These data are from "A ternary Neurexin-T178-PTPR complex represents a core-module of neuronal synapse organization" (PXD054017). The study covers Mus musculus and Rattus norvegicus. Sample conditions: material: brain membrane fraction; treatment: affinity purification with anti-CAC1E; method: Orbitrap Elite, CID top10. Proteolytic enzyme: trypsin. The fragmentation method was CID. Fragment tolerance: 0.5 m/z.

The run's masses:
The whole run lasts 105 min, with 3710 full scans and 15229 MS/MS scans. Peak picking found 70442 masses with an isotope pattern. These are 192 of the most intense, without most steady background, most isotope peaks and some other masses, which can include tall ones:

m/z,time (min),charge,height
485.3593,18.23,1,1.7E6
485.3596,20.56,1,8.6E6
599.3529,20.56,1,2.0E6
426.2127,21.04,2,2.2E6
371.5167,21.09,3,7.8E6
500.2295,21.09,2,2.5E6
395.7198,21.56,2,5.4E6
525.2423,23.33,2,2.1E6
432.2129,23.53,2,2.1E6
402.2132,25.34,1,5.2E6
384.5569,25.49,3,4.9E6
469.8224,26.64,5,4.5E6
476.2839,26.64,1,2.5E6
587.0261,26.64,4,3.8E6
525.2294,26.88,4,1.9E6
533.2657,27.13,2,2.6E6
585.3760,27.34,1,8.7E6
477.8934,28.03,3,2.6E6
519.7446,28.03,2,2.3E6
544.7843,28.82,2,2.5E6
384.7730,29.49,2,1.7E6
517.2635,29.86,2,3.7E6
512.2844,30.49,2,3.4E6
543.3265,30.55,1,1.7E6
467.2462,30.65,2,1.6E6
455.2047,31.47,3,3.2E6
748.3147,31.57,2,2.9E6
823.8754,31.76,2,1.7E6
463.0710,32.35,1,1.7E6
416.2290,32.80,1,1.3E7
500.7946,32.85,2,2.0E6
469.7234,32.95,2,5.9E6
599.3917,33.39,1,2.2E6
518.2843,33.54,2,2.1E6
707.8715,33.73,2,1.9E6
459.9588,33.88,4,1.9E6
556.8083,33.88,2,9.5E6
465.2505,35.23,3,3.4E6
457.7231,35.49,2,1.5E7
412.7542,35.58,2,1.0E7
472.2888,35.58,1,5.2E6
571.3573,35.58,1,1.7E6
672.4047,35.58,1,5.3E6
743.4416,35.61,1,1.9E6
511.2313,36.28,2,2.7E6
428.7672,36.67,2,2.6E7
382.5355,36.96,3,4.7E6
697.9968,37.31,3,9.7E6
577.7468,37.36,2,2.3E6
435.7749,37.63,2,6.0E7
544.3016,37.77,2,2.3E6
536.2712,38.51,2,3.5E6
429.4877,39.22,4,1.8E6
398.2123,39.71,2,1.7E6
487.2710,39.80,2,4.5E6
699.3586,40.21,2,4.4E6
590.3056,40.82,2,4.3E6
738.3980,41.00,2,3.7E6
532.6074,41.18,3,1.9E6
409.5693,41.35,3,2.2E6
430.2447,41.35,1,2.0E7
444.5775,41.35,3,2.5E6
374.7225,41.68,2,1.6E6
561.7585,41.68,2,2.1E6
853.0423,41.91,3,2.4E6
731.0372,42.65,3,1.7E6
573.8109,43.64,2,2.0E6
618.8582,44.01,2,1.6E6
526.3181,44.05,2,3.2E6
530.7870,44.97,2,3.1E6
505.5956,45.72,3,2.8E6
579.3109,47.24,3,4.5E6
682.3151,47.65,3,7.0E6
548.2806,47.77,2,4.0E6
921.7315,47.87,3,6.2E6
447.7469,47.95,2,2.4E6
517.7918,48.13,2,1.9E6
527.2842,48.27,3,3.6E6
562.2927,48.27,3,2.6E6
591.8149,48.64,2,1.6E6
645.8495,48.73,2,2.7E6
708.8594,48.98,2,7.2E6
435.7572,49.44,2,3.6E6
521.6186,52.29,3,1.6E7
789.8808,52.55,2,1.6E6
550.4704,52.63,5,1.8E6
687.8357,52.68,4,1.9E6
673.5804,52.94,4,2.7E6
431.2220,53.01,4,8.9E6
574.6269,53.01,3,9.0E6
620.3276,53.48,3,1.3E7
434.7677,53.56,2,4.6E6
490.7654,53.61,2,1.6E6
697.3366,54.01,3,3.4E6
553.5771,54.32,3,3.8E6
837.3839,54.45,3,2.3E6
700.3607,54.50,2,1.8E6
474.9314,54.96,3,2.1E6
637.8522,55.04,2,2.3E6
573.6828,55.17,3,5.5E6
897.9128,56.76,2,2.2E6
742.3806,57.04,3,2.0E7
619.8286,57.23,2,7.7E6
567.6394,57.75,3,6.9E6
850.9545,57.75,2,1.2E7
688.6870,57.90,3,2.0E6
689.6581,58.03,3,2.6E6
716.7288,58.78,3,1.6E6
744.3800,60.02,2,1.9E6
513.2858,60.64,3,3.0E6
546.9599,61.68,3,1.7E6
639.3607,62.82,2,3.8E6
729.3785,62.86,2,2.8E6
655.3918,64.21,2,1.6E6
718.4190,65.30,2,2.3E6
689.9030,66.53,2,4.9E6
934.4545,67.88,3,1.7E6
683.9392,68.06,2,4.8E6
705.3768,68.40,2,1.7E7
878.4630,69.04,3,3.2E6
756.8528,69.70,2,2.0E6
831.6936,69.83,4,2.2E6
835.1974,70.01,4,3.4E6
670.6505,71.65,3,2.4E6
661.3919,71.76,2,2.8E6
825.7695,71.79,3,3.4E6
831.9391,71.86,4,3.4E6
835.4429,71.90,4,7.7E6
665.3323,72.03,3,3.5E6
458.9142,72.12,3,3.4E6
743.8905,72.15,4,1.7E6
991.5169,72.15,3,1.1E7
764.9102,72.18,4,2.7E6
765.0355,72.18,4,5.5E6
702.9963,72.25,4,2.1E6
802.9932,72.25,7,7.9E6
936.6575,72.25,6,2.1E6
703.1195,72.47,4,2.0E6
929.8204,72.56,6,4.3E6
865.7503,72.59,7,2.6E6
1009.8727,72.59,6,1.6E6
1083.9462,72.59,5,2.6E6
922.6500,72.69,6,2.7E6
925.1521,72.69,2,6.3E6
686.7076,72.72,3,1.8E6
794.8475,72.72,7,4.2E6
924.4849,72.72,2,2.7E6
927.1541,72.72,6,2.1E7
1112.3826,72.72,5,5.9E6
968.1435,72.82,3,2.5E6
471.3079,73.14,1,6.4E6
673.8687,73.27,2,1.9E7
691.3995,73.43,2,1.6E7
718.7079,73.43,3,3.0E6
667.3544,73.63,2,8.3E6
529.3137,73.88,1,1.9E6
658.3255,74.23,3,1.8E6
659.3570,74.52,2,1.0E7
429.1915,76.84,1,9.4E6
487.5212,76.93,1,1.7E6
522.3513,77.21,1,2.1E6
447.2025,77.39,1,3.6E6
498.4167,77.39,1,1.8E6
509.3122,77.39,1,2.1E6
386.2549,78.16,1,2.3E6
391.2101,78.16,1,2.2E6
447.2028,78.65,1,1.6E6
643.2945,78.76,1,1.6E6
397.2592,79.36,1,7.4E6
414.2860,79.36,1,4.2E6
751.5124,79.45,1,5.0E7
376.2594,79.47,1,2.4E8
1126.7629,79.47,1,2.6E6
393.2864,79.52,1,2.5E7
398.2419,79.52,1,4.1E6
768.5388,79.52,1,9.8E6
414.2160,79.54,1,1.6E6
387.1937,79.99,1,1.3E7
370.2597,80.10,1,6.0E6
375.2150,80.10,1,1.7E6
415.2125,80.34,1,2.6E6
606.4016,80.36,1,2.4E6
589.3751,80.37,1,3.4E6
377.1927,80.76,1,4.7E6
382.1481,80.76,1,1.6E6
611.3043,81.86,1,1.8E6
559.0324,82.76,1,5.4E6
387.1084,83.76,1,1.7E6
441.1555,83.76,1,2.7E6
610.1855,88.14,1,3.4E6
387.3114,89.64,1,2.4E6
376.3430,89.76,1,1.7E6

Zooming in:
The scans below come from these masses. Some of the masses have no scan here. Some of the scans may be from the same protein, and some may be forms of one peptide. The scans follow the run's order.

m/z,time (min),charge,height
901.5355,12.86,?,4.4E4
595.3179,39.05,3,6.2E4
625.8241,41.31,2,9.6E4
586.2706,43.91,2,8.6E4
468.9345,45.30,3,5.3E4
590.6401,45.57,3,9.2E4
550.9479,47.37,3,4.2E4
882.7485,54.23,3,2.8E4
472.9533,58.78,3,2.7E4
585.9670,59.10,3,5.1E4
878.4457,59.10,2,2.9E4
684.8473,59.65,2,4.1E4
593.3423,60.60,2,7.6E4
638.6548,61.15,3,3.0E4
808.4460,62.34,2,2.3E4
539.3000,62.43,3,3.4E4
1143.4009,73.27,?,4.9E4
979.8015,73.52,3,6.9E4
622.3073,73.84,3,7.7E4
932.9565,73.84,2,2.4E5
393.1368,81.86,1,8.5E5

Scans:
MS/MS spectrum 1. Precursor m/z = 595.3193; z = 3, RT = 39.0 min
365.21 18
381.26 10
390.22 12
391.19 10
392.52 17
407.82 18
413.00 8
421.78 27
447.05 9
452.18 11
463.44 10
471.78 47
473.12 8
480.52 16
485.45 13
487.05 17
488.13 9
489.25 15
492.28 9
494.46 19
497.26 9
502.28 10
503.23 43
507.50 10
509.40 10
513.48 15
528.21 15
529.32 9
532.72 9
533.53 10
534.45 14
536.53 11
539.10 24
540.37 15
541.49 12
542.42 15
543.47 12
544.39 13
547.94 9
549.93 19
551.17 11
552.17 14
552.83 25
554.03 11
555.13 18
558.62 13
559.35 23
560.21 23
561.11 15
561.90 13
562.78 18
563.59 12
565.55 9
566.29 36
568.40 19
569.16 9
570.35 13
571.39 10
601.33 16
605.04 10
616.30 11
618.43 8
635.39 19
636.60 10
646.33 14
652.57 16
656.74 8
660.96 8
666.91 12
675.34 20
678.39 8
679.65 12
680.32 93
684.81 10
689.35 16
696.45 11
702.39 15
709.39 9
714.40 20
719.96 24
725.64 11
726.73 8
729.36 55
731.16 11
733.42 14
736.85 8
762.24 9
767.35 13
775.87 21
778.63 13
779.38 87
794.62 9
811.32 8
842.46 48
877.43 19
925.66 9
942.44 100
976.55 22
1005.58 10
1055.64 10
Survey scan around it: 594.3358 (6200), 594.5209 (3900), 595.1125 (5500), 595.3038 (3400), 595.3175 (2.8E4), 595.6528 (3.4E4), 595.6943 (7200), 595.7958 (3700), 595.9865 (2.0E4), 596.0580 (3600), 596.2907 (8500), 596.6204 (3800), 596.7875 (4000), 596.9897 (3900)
Best candidate: KVTSGQQIYVNNAFSK (prob. 99%)
From: NACHT and WD repeat domain-containing protein 2 (Nwd2, Q6P5U7, Mus musculus)
Peak labels: y3 = 381.26 | y4 = 452.18 | y5 = 566.29 | y6 = 680.32 | y7 = 779.38 | y8 = 942.44 | y8^2 = 471.78 | y12^2 = 684.81 | b6 = 601.33 | b7 = 729.36 | b8 = 842.46 | b8^2 = 421.78 | b9 = 1005.58 | b9^2 = 503.23 | b10^2 = 552.83 | b12^2 = 666.91 | b13^2 = 702.39 | b14^2 = 775.87

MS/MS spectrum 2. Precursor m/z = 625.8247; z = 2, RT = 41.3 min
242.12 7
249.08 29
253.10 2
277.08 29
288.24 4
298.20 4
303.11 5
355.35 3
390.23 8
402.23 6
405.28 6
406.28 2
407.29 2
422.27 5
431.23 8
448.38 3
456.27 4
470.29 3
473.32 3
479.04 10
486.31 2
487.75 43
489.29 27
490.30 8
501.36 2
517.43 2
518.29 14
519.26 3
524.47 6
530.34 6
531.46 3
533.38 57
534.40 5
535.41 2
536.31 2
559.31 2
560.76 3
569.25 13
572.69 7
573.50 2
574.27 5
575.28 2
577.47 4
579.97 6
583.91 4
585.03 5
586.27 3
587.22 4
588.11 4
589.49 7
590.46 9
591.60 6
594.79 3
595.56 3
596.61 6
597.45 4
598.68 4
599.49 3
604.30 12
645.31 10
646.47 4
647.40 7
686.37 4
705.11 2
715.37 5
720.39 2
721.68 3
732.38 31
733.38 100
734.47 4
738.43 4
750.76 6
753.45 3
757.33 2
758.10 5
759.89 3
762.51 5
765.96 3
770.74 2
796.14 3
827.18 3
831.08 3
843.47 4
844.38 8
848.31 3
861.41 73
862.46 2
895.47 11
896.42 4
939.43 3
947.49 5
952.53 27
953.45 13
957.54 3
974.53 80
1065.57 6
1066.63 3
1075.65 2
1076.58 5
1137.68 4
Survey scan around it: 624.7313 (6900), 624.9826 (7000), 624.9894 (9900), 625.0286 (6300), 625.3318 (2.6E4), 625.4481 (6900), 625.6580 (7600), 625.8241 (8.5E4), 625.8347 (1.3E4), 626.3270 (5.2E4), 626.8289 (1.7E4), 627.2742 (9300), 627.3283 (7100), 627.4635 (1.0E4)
Best candidate: LYLQEDSNLR (prob. 99%)
From: NACHT and WD repeat domain-containing protein 2 (Nwd2, Q6P5U7, Mus musculus)
Peak labels: y2 = 288.24 | y3 = 402.23 | y4 = 489.29 | y5 = 604.30 | y6 = 733.38 | y7 = 861.41 | y8 = 974.53 | y8^2 = 487.75 | y9^2 = 569.25 | b2 = 277.08 | b3 = 390.23 | b4 = 518.29 | b5 = 647.40 | b9 = 1076.58 | y6-18 = 715.37 | y7-18 = 843.47 | y7-17 = 844.38 | y8-18^2 = 479.04 | b4-17 = 501.36 | a2 = 249.08 | b4+i = 519.26 | y6+i = 734.47 | y7+i = 862.46

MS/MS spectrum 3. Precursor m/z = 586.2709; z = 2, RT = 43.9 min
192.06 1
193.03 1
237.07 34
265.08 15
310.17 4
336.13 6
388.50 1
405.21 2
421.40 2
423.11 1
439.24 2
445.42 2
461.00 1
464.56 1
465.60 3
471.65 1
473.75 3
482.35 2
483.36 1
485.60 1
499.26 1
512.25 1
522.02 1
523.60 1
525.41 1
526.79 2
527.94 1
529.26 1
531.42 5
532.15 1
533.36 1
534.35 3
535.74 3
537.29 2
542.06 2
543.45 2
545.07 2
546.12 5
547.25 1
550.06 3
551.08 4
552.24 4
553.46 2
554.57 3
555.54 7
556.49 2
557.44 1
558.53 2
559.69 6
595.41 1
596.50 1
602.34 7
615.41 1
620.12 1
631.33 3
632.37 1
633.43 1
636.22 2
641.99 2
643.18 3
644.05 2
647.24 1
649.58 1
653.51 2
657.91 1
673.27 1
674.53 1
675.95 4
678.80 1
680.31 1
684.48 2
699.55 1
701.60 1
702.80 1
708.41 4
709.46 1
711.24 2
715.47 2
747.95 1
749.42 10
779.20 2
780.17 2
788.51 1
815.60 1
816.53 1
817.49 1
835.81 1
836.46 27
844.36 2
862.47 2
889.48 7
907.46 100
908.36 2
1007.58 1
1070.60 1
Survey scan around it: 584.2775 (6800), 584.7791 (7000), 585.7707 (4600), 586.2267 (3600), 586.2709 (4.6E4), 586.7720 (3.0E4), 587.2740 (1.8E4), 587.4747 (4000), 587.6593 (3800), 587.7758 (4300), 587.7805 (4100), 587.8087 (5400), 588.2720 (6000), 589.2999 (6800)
Best candidate: TYASFYEYK (prob. 99%)
From: NACHT and WD repeat domain-containing protein 2 (Nwd2, Q6P5U7, Mus musculus)
Peak labels: y2 = 310.17 | y4 = 602.34 | y5 = 749.42 | y6 = 836.46 | y7 = 907.46 | y8^2 = 535.74 | b2 = 265.08 | b3 = 336.13 | y7-18 = 889.48 | y8-18^2 = 526.79 | a2 = 237.07 | y7+i = 908.36

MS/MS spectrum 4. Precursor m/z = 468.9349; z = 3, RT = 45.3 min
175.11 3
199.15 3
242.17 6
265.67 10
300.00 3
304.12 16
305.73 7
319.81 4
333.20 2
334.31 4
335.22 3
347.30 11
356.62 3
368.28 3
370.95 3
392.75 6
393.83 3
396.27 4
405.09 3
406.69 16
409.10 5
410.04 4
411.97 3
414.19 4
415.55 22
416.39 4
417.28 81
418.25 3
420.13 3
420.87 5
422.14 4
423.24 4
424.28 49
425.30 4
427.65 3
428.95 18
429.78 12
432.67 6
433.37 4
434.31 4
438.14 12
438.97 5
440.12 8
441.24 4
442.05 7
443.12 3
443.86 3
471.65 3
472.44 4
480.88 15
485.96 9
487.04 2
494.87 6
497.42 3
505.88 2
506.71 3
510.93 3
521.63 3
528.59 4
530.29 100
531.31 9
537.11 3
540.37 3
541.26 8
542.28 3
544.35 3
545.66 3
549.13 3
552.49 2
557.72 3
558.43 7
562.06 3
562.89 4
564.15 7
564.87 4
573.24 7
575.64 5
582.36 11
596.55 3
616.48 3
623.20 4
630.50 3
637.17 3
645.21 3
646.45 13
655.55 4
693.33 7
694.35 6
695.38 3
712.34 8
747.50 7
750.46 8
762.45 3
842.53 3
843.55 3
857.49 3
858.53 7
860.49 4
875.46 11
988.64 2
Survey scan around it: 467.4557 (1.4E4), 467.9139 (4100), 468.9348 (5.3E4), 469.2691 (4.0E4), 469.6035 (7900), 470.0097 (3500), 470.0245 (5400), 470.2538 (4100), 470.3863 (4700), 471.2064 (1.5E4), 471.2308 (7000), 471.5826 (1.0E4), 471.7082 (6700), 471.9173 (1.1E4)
Best candidate: LKEGLNGYLIER (prob. 99%)
From: NACHT and WD repeat domain-containing protein 2 (Nwd2, Q6P5U7, Mus musculus)
Peak labels: y1 = 175.11 | y2 = 304.12 | y3 = 417.28 | y4 = 530.29 | y4^2 = 265.67 | y5 = 693.33 | y5^2 = 347.30 | y6 = 750.46 | y10^2 = 582.36 | y11^2 = 646.45 | b2 = 242.17 | b5 = 541.26 | b7 = 712.34 | b8 = 875.46 | b8^2 = 438.14 | b9-18^2 = 485.96 | y3+i = 418.25 | y4+i = 531.31

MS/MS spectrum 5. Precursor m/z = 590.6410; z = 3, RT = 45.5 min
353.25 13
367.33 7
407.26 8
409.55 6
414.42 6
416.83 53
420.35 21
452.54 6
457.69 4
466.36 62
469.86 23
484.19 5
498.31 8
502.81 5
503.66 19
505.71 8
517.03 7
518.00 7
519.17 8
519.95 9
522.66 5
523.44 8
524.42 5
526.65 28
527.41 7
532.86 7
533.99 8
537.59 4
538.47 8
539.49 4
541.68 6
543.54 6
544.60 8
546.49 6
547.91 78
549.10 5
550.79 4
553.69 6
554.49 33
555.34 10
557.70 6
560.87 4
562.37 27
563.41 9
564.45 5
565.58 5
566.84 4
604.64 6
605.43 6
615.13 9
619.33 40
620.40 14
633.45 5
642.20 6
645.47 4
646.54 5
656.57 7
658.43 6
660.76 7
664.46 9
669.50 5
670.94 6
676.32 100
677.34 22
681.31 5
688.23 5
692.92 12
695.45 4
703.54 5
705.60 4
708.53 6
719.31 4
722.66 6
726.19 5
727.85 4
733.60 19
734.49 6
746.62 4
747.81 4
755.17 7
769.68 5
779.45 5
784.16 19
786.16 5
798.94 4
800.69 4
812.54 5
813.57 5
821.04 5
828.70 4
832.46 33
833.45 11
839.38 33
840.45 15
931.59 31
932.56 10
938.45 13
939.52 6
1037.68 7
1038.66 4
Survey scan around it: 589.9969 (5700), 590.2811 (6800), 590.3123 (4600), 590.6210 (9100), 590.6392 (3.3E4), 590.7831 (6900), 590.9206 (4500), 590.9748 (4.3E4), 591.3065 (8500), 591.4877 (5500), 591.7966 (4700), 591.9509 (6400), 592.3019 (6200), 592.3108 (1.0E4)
Best candidate: TGHINPLVVYGGPC(+57.02)TGK (prob. 99%)
From: NACHT and WD repeat domain-containing protein 2 (Nwd2, Q6P5U7, Mus musculus)
Peak labels: y5 = 562.37 | y6 = 619.33 | y7 = 676.32 | y8 = 839.38 | y8^2 = 420.35 | y9 = 938.45 | y9^2 = 469.86 | b5 = 523.44 | b8 = 832.46 | b8^2 = 416.83 | b9 = 931.59 | b9^2 = 466.36 | b10^2 = 547.91 | b14^2 = 733.60 | b15^2 = 784.16 | y5+i = 563.41 | y7+i = 677.34 | b8+i = 833.45 | y8+i = 840.45 | b9+i = 932.56 | y9+i = 939.52

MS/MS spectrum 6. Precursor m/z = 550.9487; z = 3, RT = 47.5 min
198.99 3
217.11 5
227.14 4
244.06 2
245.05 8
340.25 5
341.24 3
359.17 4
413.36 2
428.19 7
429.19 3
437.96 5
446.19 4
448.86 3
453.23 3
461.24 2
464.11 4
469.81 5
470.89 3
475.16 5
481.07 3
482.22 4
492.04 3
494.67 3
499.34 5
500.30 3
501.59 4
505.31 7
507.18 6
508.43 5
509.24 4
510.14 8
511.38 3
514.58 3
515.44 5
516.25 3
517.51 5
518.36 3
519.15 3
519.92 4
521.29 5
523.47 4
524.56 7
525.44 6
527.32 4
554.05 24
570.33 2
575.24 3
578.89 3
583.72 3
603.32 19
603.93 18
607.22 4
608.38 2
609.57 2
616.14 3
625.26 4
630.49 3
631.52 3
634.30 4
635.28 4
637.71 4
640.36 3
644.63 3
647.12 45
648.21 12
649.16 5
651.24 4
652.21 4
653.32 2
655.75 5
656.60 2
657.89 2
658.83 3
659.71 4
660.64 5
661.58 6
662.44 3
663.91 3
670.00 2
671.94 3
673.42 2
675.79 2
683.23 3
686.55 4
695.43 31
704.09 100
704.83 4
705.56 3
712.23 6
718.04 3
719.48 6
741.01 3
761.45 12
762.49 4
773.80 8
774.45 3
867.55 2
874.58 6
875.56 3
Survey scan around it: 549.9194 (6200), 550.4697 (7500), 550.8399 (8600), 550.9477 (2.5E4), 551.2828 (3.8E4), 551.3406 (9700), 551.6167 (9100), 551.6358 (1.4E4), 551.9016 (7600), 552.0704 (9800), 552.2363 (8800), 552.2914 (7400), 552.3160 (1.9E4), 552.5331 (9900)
Best candidate: DENSVPAAYYLRPR (prob. 99%)
From: NACHT and WD repeat domain-containing protein 2 (Nwd2, Q6P5U7, Mus musculus)
Peak labels: y9^2 = 554.05 | y11^2 = 647.12 | y12^2 = 704.09 | b2 = 245.05 | y10^2 or b11-18^2 = 603.32

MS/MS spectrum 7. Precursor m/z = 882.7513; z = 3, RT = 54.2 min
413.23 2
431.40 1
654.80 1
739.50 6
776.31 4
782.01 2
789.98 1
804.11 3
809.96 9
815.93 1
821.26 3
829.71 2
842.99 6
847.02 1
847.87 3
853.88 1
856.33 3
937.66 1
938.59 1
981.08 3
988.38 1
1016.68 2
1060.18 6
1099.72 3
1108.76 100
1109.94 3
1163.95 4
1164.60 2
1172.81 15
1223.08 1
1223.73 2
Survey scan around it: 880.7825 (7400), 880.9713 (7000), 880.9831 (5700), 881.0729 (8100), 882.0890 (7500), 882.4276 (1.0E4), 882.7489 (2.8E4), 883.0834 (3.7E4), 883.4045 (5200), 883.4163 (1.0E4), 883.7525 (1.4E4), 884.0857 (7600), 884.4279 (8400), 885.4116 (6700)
Best candidate: NSTQPSASSEQERPWQEISDEIK (prob. 90%)
From: NACHT and WD repeat domain-containing protein 2 (Nwd2, Q6P5U7, Mus musculus)
Peak labels: y16^2 = 981.08 | y18^2 = 1060.18 | y19^2 = 1108.76 | y19^3 = 739.50 | y20^2 = 1172.81 | y19-18^2 = 1099.72 | y21-18^3 = 809.96

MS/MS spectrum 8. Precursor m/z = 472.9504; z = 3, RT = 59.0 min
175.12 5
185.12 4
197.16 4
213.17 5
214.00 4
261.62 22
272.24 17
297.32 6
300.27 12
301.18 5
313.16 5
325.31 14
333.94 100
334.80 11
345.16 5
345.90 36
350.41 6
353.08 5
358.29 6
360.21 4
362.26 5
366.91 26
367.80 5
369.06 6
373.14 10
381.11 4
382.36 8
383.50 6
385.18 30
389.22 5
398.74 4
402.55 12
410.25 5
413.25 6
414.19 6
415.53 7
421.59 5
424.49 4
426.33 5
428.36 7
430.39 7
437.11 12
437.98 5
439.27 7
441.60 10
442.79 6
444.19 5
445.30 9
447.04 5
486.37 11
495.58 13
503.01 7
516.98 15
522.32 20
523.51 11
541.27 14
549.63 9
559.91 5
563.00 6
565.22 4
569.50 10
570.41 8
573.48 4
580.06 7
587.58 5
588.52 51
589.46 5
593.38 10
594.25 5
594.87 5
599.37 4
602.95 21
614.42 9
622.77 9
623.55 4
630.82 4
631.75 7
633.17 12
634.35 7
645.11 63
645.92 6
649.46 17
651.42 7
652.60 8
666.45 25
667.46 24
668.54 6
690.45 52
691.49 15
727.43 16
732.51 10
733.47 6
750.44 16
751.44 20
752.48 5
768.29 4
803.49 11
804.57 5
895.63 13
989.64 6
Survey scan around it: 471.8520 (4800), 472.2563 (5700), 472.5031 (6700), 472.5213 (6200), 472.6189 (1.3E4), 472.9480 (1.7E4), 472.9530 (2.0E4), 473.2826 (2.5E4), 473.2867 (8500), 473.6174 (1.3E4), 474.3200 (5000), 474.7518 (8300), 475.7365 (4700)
Best candidate: KLWWLPAHLPR (prob. 99%)
From: NACHT and WD repeat domain-containing protein 2 (Nwd2, Q6P5U7, Mus musculus)
Peak labels: y1 = 175.12 | y2 = 272.24 | y3 = 385.18 | y4 = 522.32 | y5 = 593.38 | y5^2 = 297.32 | y6 = 690.45 | y6^2 = 345.90 | y7 = 803.49 | y7^2 = 402.55 | y8 = 989.64 | y8^2 = 495.58 | y9^2 = 588.52 | y10^2 = 645.11 | b3 = 428.36 | b4 = 614.42 | b5 = 727.43 | b7 = 895.63 | b8^2 = 516.98 | b3-18 = 410.25 | y5+i = 594.25 | y6+i = 691.49 | y7+i = 804.57

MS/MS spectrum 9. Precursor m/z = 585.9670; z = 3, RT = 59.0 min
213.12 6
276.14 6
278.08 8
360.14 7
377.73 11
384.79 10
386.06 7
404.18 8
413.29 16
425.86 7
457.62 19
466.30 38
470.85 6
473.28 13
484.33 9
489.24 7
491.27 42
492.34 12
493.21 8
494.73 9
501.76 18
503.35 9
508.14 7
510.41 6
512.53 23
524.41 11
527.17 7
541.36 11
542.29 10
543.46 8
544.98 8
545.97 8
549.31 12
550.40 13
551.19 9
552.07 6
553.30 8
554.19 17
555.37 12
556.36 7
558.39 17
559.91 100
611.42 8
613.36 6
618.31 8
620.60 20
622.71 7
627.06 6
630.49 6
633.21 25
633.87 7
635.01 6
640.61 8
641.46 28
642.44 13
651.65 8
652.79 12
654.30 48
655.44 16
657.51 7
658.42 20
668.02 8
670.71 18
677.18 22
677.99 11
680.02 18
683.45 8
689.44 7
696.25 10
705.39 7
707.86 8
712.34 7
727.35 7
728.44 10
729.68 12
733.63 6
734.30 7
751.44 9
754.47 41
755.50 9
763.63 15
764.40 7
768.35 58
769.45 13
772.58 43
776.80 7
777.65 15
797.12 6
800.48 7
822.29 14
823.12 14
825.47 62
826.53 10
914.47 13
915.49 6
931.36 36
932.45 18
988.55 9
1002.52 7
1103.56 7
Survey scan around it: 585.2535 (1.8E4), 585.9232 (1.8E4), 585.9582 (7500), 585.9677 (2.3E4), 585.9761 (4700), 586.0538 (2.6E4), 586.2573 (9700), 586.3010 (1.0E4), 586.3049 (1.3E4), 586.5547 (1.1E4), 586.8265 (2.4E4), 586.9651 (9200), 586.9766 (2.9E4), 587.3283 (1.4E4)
Best candidate: VLADIELAYNYSQEK (prob. 99%)
From: NACHT and WD repeat domain-containing protein 2 (Nwd2, Q6P5U7, Mus musculus)
Peak labels: y2 = 276.14 | y3 = 404.18 | y4 = 491.27 | y5 = 654.30 | y6 = 768.35 | y6^2 = 384.79 | y7 = 931.36 | y7^2 = 466.30 | y8 = 1002.52 | y8^2 = 501.76 | y9^2 = 558.39 | y10^2 = 622.71 | y13^2 = 772.58 | b2 = 213.12 | b6 = 641.46 | b7 = 754.47 | b7^2 = 377.73 | b8 = 825.47 | b8^2 = 413.29 | b9 = 988.55 | b9^2 = 494.73 | b12^2 = 677.18 | y4-18 = 473.28 | a5 = 484.33 | a6 = 613.36 | y4+i = 492.34 | b6+i = 642.44 | y5+i = 655.44 | b7+i = 755.50 | y6+i = 769.45 | b8+i = 826.53 | y7+i = 932.45

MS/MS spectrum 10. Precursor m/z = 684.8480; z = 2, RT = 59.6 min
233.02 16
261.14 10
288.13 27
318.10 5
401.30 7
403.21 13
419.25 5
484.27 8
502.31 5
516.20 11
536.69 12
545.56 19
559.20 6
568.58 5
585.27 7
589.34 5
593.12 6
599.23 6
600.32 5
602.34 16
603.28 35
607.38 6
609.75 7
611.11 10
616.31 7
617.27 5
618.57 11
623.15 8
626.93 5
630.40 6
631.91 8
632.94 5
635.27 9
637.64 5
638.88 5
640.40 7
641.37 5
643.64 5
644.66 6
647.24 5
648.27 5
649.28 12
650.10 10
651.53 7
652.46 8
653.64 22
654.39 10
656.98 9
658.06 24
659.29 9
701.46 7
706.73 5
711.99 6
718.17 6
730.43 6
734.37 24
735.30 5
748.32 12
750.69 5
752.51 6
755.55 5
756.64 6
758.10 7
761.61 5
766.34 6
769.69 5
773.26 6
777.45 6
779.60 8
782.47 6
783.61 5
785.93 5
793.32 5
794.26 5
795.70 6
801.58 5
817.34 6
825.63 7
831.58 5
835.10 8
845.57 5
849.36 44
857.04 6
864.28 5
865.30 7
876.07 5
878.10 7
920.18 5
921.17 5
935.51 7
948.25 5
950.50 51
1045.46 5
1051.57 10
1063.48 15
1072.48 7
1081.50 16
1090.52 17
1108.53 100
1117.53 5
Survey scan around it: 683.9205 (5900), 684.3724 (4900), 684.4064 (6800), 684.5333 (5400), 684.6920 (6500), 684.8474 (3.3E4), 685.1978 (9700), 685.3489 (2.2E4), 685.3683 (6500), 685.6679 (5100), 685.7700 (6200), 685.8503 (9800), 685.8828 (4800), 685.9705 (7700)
Best candidate: FLGTTDMSIDLR (prob. 99%)
From: NACHT and WD repeat domain-containing protein 2 (Nwd2, Q6P5U7, Mus musculus)
Peak labels: y2 = 288.13 | y3 = 403.21 | y4 = 516.20 | y5 = 603.28 | y6 = 734.37 | y7 = 849.36 | y8 = 950.50 | y9 = 1051.57 | y10 = 1108.53 | b2 = 261.14 | b3 = 318.10 | b4 = 419.25 | b6 = 635.27 | b7 = 766.34 | b10 = 1081.50 | y5-18 = 585.27 | y10-18 = 1090.52 | y11-18^2 = 602.34 | b5-18 = 502.31 | b7-18 = 748.32 | b10-18 = 1063.48 | a2 = 233.02 | y6+i = 735.30

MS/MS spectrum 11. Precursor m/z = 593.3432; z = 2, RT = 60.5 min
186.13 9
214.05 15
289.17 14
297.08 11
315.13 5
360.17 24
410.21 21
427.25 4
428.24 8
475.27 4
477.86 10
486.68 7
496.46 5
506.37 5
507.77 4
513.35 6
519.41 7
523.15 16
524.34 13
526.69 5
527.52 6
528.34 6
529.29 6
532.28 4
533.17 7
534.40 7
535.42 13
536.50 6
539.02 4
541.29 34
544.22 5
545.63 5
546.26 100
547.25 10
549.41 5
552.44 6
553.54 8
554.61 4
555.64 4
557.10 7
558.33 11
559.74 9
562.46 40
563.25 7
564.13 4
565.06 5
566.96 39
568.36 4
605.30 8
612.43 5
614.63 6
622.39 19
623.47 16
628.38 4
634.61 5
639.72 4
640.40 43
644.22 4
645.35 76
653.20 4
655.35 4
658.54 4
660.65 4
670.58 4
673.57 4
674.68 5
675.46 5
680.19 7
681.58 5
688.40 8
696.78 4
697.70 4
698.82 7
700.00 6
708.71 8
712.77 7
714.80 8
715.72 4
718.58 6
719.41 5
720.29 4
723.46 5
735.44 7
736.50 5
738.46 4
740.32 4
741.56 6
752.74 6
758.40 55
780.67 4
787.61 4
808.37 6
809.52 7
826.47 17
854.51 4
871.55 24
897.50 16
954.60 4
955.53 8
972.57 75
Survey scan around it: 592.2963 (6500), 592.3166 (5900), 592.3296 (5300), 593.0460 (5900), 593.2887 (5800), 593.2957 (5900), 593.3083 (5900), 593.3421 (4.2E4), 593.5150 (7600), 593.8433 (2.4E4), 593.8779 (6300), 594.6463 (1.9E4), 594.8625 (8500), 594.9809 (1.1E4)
Best candidate: NVTLLVWANR (prob. 99%)
From: NACHT and WD repeat domain-containing protein 2 (Nwd2, Q6P5U7, Mus musculus)
Peak labels: y2 = 289.17 | y3 = 360.17 | y4 = 546.26 | y5 = 645.35 | y6 = 758.40 | y7 = 871.55 | y8 = 972.57 | b2 = 214.05 | b3 = 315.13 | b4 = 428.24 | b5 = 541.29 | b6 = 640.40 | b7 = 826.47 | b8 = 897.50 | y7-17 = 854.51 | y8-17 = 955.53 | y8-18^2 = 477.86 | b3-18 = 297.08 | b4-18 = 410.21 | b6-18 = 622.39 | b7-17 = 809.52 | a2 = 186.13 | y4+i = 547.25

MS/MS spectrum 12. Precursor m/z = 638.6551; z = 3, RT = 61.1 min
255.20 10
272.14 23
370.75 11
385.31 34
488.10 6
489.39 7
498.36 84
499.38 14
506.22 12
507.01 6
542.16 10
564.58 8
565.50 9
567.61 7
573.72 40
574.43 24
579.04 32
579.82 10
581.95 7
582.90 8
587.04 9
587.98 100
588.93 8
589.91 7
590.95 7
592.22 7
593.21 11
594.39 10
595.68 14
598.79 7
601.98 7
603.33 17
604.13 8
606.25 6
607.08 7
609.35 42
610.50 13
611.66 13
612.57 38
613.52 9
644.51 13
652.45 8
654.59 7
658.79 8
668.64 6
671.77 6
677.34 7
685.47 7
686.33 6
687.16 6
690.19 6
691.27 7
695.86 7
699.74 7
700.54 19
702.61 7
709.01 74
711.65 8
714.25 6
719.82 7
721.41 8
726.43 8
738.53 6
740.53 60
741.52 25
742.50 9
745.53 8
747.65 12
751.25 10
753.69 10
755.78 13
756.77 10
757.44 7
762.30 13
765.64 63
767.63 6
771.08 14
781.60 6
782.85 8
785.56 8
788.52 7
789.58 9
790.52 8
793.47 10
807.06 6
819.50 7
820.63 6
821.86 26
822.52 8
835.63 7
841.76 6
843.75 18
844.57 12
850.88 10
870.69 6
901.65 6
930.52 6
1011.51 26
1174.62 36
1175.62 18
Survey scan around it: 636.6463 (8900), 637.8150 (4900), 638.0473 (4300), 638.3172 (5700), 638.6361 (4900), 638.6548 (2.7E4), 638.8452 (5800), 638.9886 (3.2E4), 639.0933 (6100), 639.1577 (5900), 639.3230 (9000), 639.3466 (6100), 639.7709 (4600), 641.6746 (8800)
Best candidate: C(+57.02)LIHEEDNYIELIPR (prob. 99%)
From: NACHT and WD repeat domain-containing protein 2 (Nwd2, Q6P5U7, Mus musculus)
Peak labels: y2 = 272.14 | y3 = 385.31 | y4 = 498.36 | y6 = 740.53 | y6^2 = 370.75 | y11^2 = 695.86 | b8 = 1011.51 | b9 = 1174.62 | b9^2 = 587.98 | b10^2 = 644.51 | b11^2 = 709.01 | b12^2 = 765.64 | b13^2 = 821.86 | y2-17 = 255.20 | b9-18^2 = 579.04 | b8^2 or b4-18 = 506.22 | y4+i = 499.38 | y6+i = 741.52 | b9+i = 1175.62

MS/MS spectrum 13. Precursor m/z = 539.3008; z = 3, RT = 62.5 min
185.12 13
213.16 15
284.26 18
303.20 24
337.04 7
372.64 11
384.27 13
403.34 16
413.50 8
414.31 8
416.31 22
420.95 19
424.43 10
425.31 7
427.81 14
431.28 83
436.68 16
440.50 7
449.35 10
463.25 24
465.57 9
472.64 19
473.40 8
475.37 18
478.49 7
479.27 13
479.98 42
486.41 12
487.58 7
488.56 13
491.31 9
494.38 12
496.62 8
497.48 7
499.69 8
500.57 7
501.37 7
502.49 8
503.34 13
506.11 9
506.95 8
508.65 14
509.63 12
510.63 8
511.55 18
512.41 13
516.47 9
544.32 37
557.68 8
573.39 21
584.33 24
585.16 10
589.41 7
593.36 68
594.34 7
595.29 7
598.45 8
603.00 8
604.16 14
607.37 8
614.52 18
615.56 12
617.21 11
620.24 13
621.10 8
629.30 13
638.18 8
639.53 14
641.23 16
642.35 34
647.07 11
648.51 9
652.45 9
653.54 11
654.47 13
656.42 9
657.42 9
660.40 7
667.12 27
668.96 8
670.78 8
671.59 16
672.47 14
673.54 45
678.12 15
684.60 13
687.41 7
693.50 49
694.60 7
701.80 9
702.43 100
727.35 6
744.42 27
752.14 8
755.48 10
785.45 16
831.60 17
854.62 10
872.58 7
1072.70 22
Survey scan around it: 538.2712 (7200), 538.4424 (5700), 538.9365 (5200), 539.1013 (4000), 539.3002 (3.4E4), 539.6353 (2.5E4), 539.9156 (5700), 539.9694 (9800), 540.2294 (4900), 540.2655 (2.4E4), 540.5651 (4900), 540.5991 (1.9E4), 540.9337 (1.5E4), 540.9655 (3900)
Best candidate: VIAFPGSLSAELQQR (prob. 99%)
From: NACHT and WD repeat domain-containing protein 2 (Nwd2, Q6P5U7, Mus musculus)
Peak labels: y2 = 303.20 | y4 = 544.32 | y5 = 673.54 | y6 = 744.42 | y7^2 = 416.31 | y9^2 = 516.47 | y12^2 = 667.12 | y13^2 = 702.43 | b2 = 213.16 | b3 = 284.26 | b8 = 785.45 | b9 = 872.58 | b11 = 1072.70 | b13^2 = 657.42 | y5-17 = 656.42 | y6-17 = 727.35 | y13-18^2 = 693.50 | a4 = 403.34 | y3 or b4 = 431.28 | y11^2 or b12^2 = 593.36

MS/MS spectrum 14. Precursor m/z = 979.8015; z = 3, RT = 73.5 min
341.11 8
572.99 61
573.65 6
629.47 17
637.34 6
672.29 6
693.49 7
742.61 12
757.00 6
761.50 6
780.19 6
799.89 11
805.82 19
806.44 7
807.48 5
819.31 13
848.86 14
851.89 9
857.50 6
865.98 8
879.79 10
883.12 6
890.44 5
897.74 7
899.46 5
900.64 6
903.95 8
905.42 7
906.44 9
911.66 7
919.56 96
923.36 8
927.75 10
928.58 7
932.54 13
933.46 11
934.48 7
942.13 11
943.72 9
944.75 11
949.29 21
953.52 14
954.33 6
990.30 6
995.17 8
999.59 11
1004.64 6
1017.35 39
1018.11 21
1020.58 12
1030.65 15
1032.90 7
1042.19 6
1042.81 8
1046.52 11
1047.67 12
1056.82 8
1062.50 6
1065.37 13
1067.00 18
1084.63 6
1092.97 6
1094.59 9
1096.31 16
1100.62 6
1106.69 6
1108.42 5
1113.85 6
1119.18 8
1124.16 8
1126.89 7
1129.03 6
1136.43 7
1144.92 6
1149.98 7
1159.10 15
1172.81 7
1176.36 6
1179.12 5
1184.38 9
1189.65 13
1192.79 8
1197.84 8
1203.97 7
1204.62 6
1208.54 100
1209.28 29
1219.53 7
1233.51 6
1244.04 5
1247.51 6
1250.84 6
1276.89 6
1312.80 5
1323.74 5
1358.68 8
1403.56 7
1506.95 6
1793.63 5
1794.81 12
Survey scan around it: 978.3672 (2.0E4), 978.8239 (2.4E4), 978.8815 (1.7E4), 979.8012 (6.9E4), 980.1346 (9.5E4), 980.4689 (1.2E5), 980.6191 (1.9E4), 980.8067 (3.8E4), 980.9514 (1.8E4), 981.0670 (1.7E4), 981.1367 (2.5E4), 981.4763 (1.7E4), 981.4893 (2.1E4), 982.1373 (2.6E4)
Best candidate: (-17.03)-QAPDQPWVFQC(+57.02)NPLEPDIFFVNHR (prob. 99%)
From: NACHT and WD repeat domain-containing protein 2 (Nwd2, Q6P5U7, Mus musculus)
Peak labels: y5 = 672.29 | y6 = 819.31 | y7 = 932.54 | y8 = 1047.67 | y9^2 = 572.99 | y10^2 = 637.34 | y12^2 = 742.61 | y14^2 = 879.79 | y15^2 = 943.72 | y15^3 = 629.47 | y16^2 = 1017.35 | y17^2 = 1067.00 | y19^2 = 1208.54 | y19^3 = 805.82 | y20^3 = 848.86 | y22^3 = 919.56 | b7 = 806.44 | b8 = 905.42 | y8-17 = 1030.65 | y13^2 or y19-18^3 = 799.89

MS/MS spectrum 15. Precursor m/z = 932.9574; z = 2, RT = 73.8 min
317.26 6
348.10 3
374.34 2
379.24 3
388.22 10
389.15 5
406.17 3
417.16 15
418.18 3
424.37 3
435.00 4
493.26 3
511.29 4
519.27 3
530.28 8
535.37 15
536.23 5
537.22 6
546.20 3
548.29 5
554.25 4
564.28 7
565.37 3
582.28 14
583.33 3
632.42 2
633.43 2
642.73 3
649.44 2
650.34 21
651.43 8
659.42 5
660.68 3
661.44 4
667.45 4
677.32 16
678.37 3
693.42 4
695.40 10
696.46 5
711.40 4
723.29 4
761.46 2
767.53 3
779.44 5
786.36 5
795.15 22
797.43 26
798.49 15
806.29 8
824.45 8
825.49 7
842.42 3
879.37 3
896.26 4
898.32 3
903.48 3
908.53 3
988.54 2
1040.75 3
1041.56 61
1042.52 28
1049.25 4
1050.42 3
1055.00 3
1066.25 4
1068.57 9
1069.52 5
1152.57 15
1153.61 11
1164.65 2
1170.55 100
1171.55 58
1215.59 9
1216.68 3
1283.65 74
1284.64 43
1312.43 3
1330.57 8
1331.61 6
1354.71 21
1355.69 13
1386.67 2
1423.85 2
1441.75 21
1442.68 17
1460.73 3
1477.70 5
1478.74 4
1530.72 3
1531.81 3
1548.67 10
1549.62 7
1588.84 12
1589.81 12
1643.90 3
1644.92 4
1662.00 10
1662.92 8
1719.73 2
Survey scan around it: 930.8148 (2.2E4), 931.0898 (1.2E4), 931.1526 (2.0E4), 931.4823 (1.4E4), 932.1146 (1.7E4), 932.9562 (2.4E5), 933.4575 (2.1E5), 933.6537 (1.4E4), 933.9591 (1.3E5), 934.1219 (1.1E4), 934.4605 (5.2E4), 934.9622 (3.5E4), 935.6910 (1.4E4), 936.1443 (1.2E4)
Best candidate: YLFSAIEDEFDFALGK (prob. 99%)
From: NACHT and WD repeat domain-containing protein 2 (Nwd2, Q6P5U7, Mus musculus)
Peak labels: y3 = 317.26 | y4 = 388.22 | y5 = 535.37 | y6 = 650.34 | y7 = 797.43 | y9 = 1041.56 | y10 = 1170.55 | y11 = 1283.65 | y12 = 1354.71 | y13 = 1441.75 | y14 = 1588.84 | y14^2 = 795.15 | b3 = 424.37 | b4 = 511.29 | b5 = 582.28 | b6 = 695.40 | b7 = 824.45 | b9 = 1068.57 | b10 = 1215.59 | b11 = 1330.57 | b12 = 1477.70 | b13 = 1548.67 | b14 = 1662.00 | y6-18 = 632.42 | y7-18 = 779.44 | y8-18 = 908.53 | y10-18 = 1152.57 | b3-18 = 406.17 | b4-18 = 493.26 | b5-18 = 564.28 | b6-18 = 677.32 | b13-18 = 1530.72 | a5 = 554.25 | a6 = 667.45 | y5+i = 536.23 | b5-18+i = 565.37 | b5+i = 583.33 | y6+i = 651.43 | b6-18+i = 678.37 | b6+i = 696.46 | y7+i = 798.49 | y9+i = 1042.52 | b9+i = 1069.52 | y10-18+i = 1153.61 | y10+i = 1171.55 | b10+i = 1216.68 | y11+i = 1284.64 | b11+i = 1331.61 | y12+i = 1355.69 | y13+i = 1442.68 | b12+i = 1478.74 | b13-18+i = 1531.81 | b13+i = 1549.62 | y14+i = 1589.81 | b14+i = 1662.92

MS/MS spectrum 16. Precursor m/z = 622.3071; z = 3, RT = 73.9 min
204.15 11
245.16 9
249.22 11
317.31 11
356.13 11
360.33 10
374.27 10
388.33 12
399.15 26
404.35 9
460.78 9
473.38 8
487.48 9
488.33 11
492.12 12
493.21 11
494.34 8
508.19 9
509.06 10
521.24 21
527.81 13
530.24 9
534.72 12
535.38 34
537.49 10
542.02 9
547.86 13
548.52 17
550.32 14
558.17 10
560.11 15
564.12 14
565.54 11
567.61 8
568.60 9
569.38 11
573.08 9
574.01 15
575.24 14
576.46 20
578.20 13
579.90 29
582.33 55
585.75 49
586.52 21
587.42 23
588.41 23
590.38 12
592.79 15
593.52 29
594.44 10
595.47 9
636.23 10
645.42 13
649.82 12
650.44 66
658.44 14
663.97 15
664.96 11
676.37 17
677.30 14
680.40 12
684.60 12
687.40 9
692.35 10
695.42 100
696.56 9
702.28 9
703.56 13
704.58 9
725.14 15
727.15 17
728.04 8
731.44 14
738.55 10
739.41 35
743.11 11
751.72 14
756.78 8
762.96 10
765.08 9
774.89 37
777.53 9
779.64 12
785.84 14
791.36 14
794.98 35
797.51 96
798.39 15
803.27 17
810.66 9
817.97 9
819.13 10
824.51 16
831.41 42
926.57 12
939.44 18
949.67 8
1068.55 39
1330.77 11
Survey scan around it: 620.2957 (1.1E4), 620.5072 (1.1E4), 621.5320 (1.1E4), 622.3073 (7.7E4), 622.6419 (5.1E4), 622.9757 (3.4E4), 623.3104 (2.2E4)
Same neutral mass as scan 15, in a different charge state and at about the same time. Recurring here: that scan's b7, b9, y3, y4, y5, y6, y7 and y14^2.
Best candidate: YLFSAIEDEFDFALGK (prob. 99%)
From: NACHT and WD repeat domain-containing protein 2 (Nwd2, Q6P5U7, Mus musculus)
Peak labels: y2 = 204.15 | y3 = 317.31 | y4 = 388.33 | y5 = 535.38 | y6 = 650.44 | y7 = 797.51 | y8 = 926.57 | y9^2 = 521.24 | y10^2 = 585.75 | y14^2 = 794.98 | b5 = 582.33 | b6 = 695.42 | b7 = 824.51 | b8 = 939.44 | b9 = 1068.55 | b9^2 = 534.72 | b12^2 = 739.41 | b13^2 = 774.89 | b14^2 = 831.41 | a2 = 249.22 | b6+i = 696.56 | y7+i = 798.39

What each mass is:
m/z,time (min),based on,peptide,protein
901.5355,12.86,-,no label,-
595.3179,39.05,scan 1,KVTSGQQIYVNNAFSK,Nwd2
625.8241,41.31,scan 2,LYLQEDSNLR,Nwd2
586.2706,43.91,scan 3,TYASFYEYK,Nwd2
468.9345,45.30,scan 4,LKEGLNGYLIER,Nwd2
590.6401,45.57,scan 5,TGHINPLVVYGGPC(+57.02)TGK,Nwd2
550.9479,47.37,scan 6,DENSVPAAYYLRPR,Nwd2
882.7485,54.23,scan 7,NSTQPSASSEQERPWQEISDEIK,Nwd2
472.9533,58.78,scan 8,KLWWLPAHLPR,Nwd2
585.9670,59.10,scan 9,VLADIELAYNYSQEK,Nwd2
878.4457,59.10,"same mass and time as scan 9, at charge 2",VLADIELAYNYSQEK,Nwd2
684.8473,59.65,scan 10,FLGTTDMSIDLR,Nwd2
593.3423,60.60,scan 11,NVTLLVWANR,Nwd2
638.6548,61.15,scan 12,C(+57.02)LIHEEDNYIELIPR,Nwd2
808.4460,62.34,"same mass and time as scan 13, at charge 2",VIAFPGSLSAELQQR,Nwd2
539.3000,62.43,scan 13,VIAFPGSLSAELQQR,Nwd2
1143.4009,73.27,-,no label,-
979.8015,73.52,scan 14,(-17.03)-QAPDQPWVFQC(+57.02)NPLEPDIFFVNHR,Nwd2
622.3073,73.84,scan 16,YLFSAIEDEFDFALGK,Nwd2
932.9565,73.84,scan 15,YLFSAIEDEFDFALGK,Nwd2
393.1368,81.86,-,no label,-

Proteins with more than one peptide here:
- Scans 1, 2, 3, 4, 5, 6, 7, 8, 9, 10, 11, 12, 13, 14, 15 and 16: 15 peptides of NACHT and WD repeat domain-containing protein 2 (Nwd2, Q6P5U7, Mus musculus). These scans cover residues 164-177, 186-208, 232-247, 382-390, 406-422, 453-464, 527-537, 558-572, 591-606, 711-722, 726-735, 744-753, 809-832, 873-887 and 903-917 of its 1742 residues.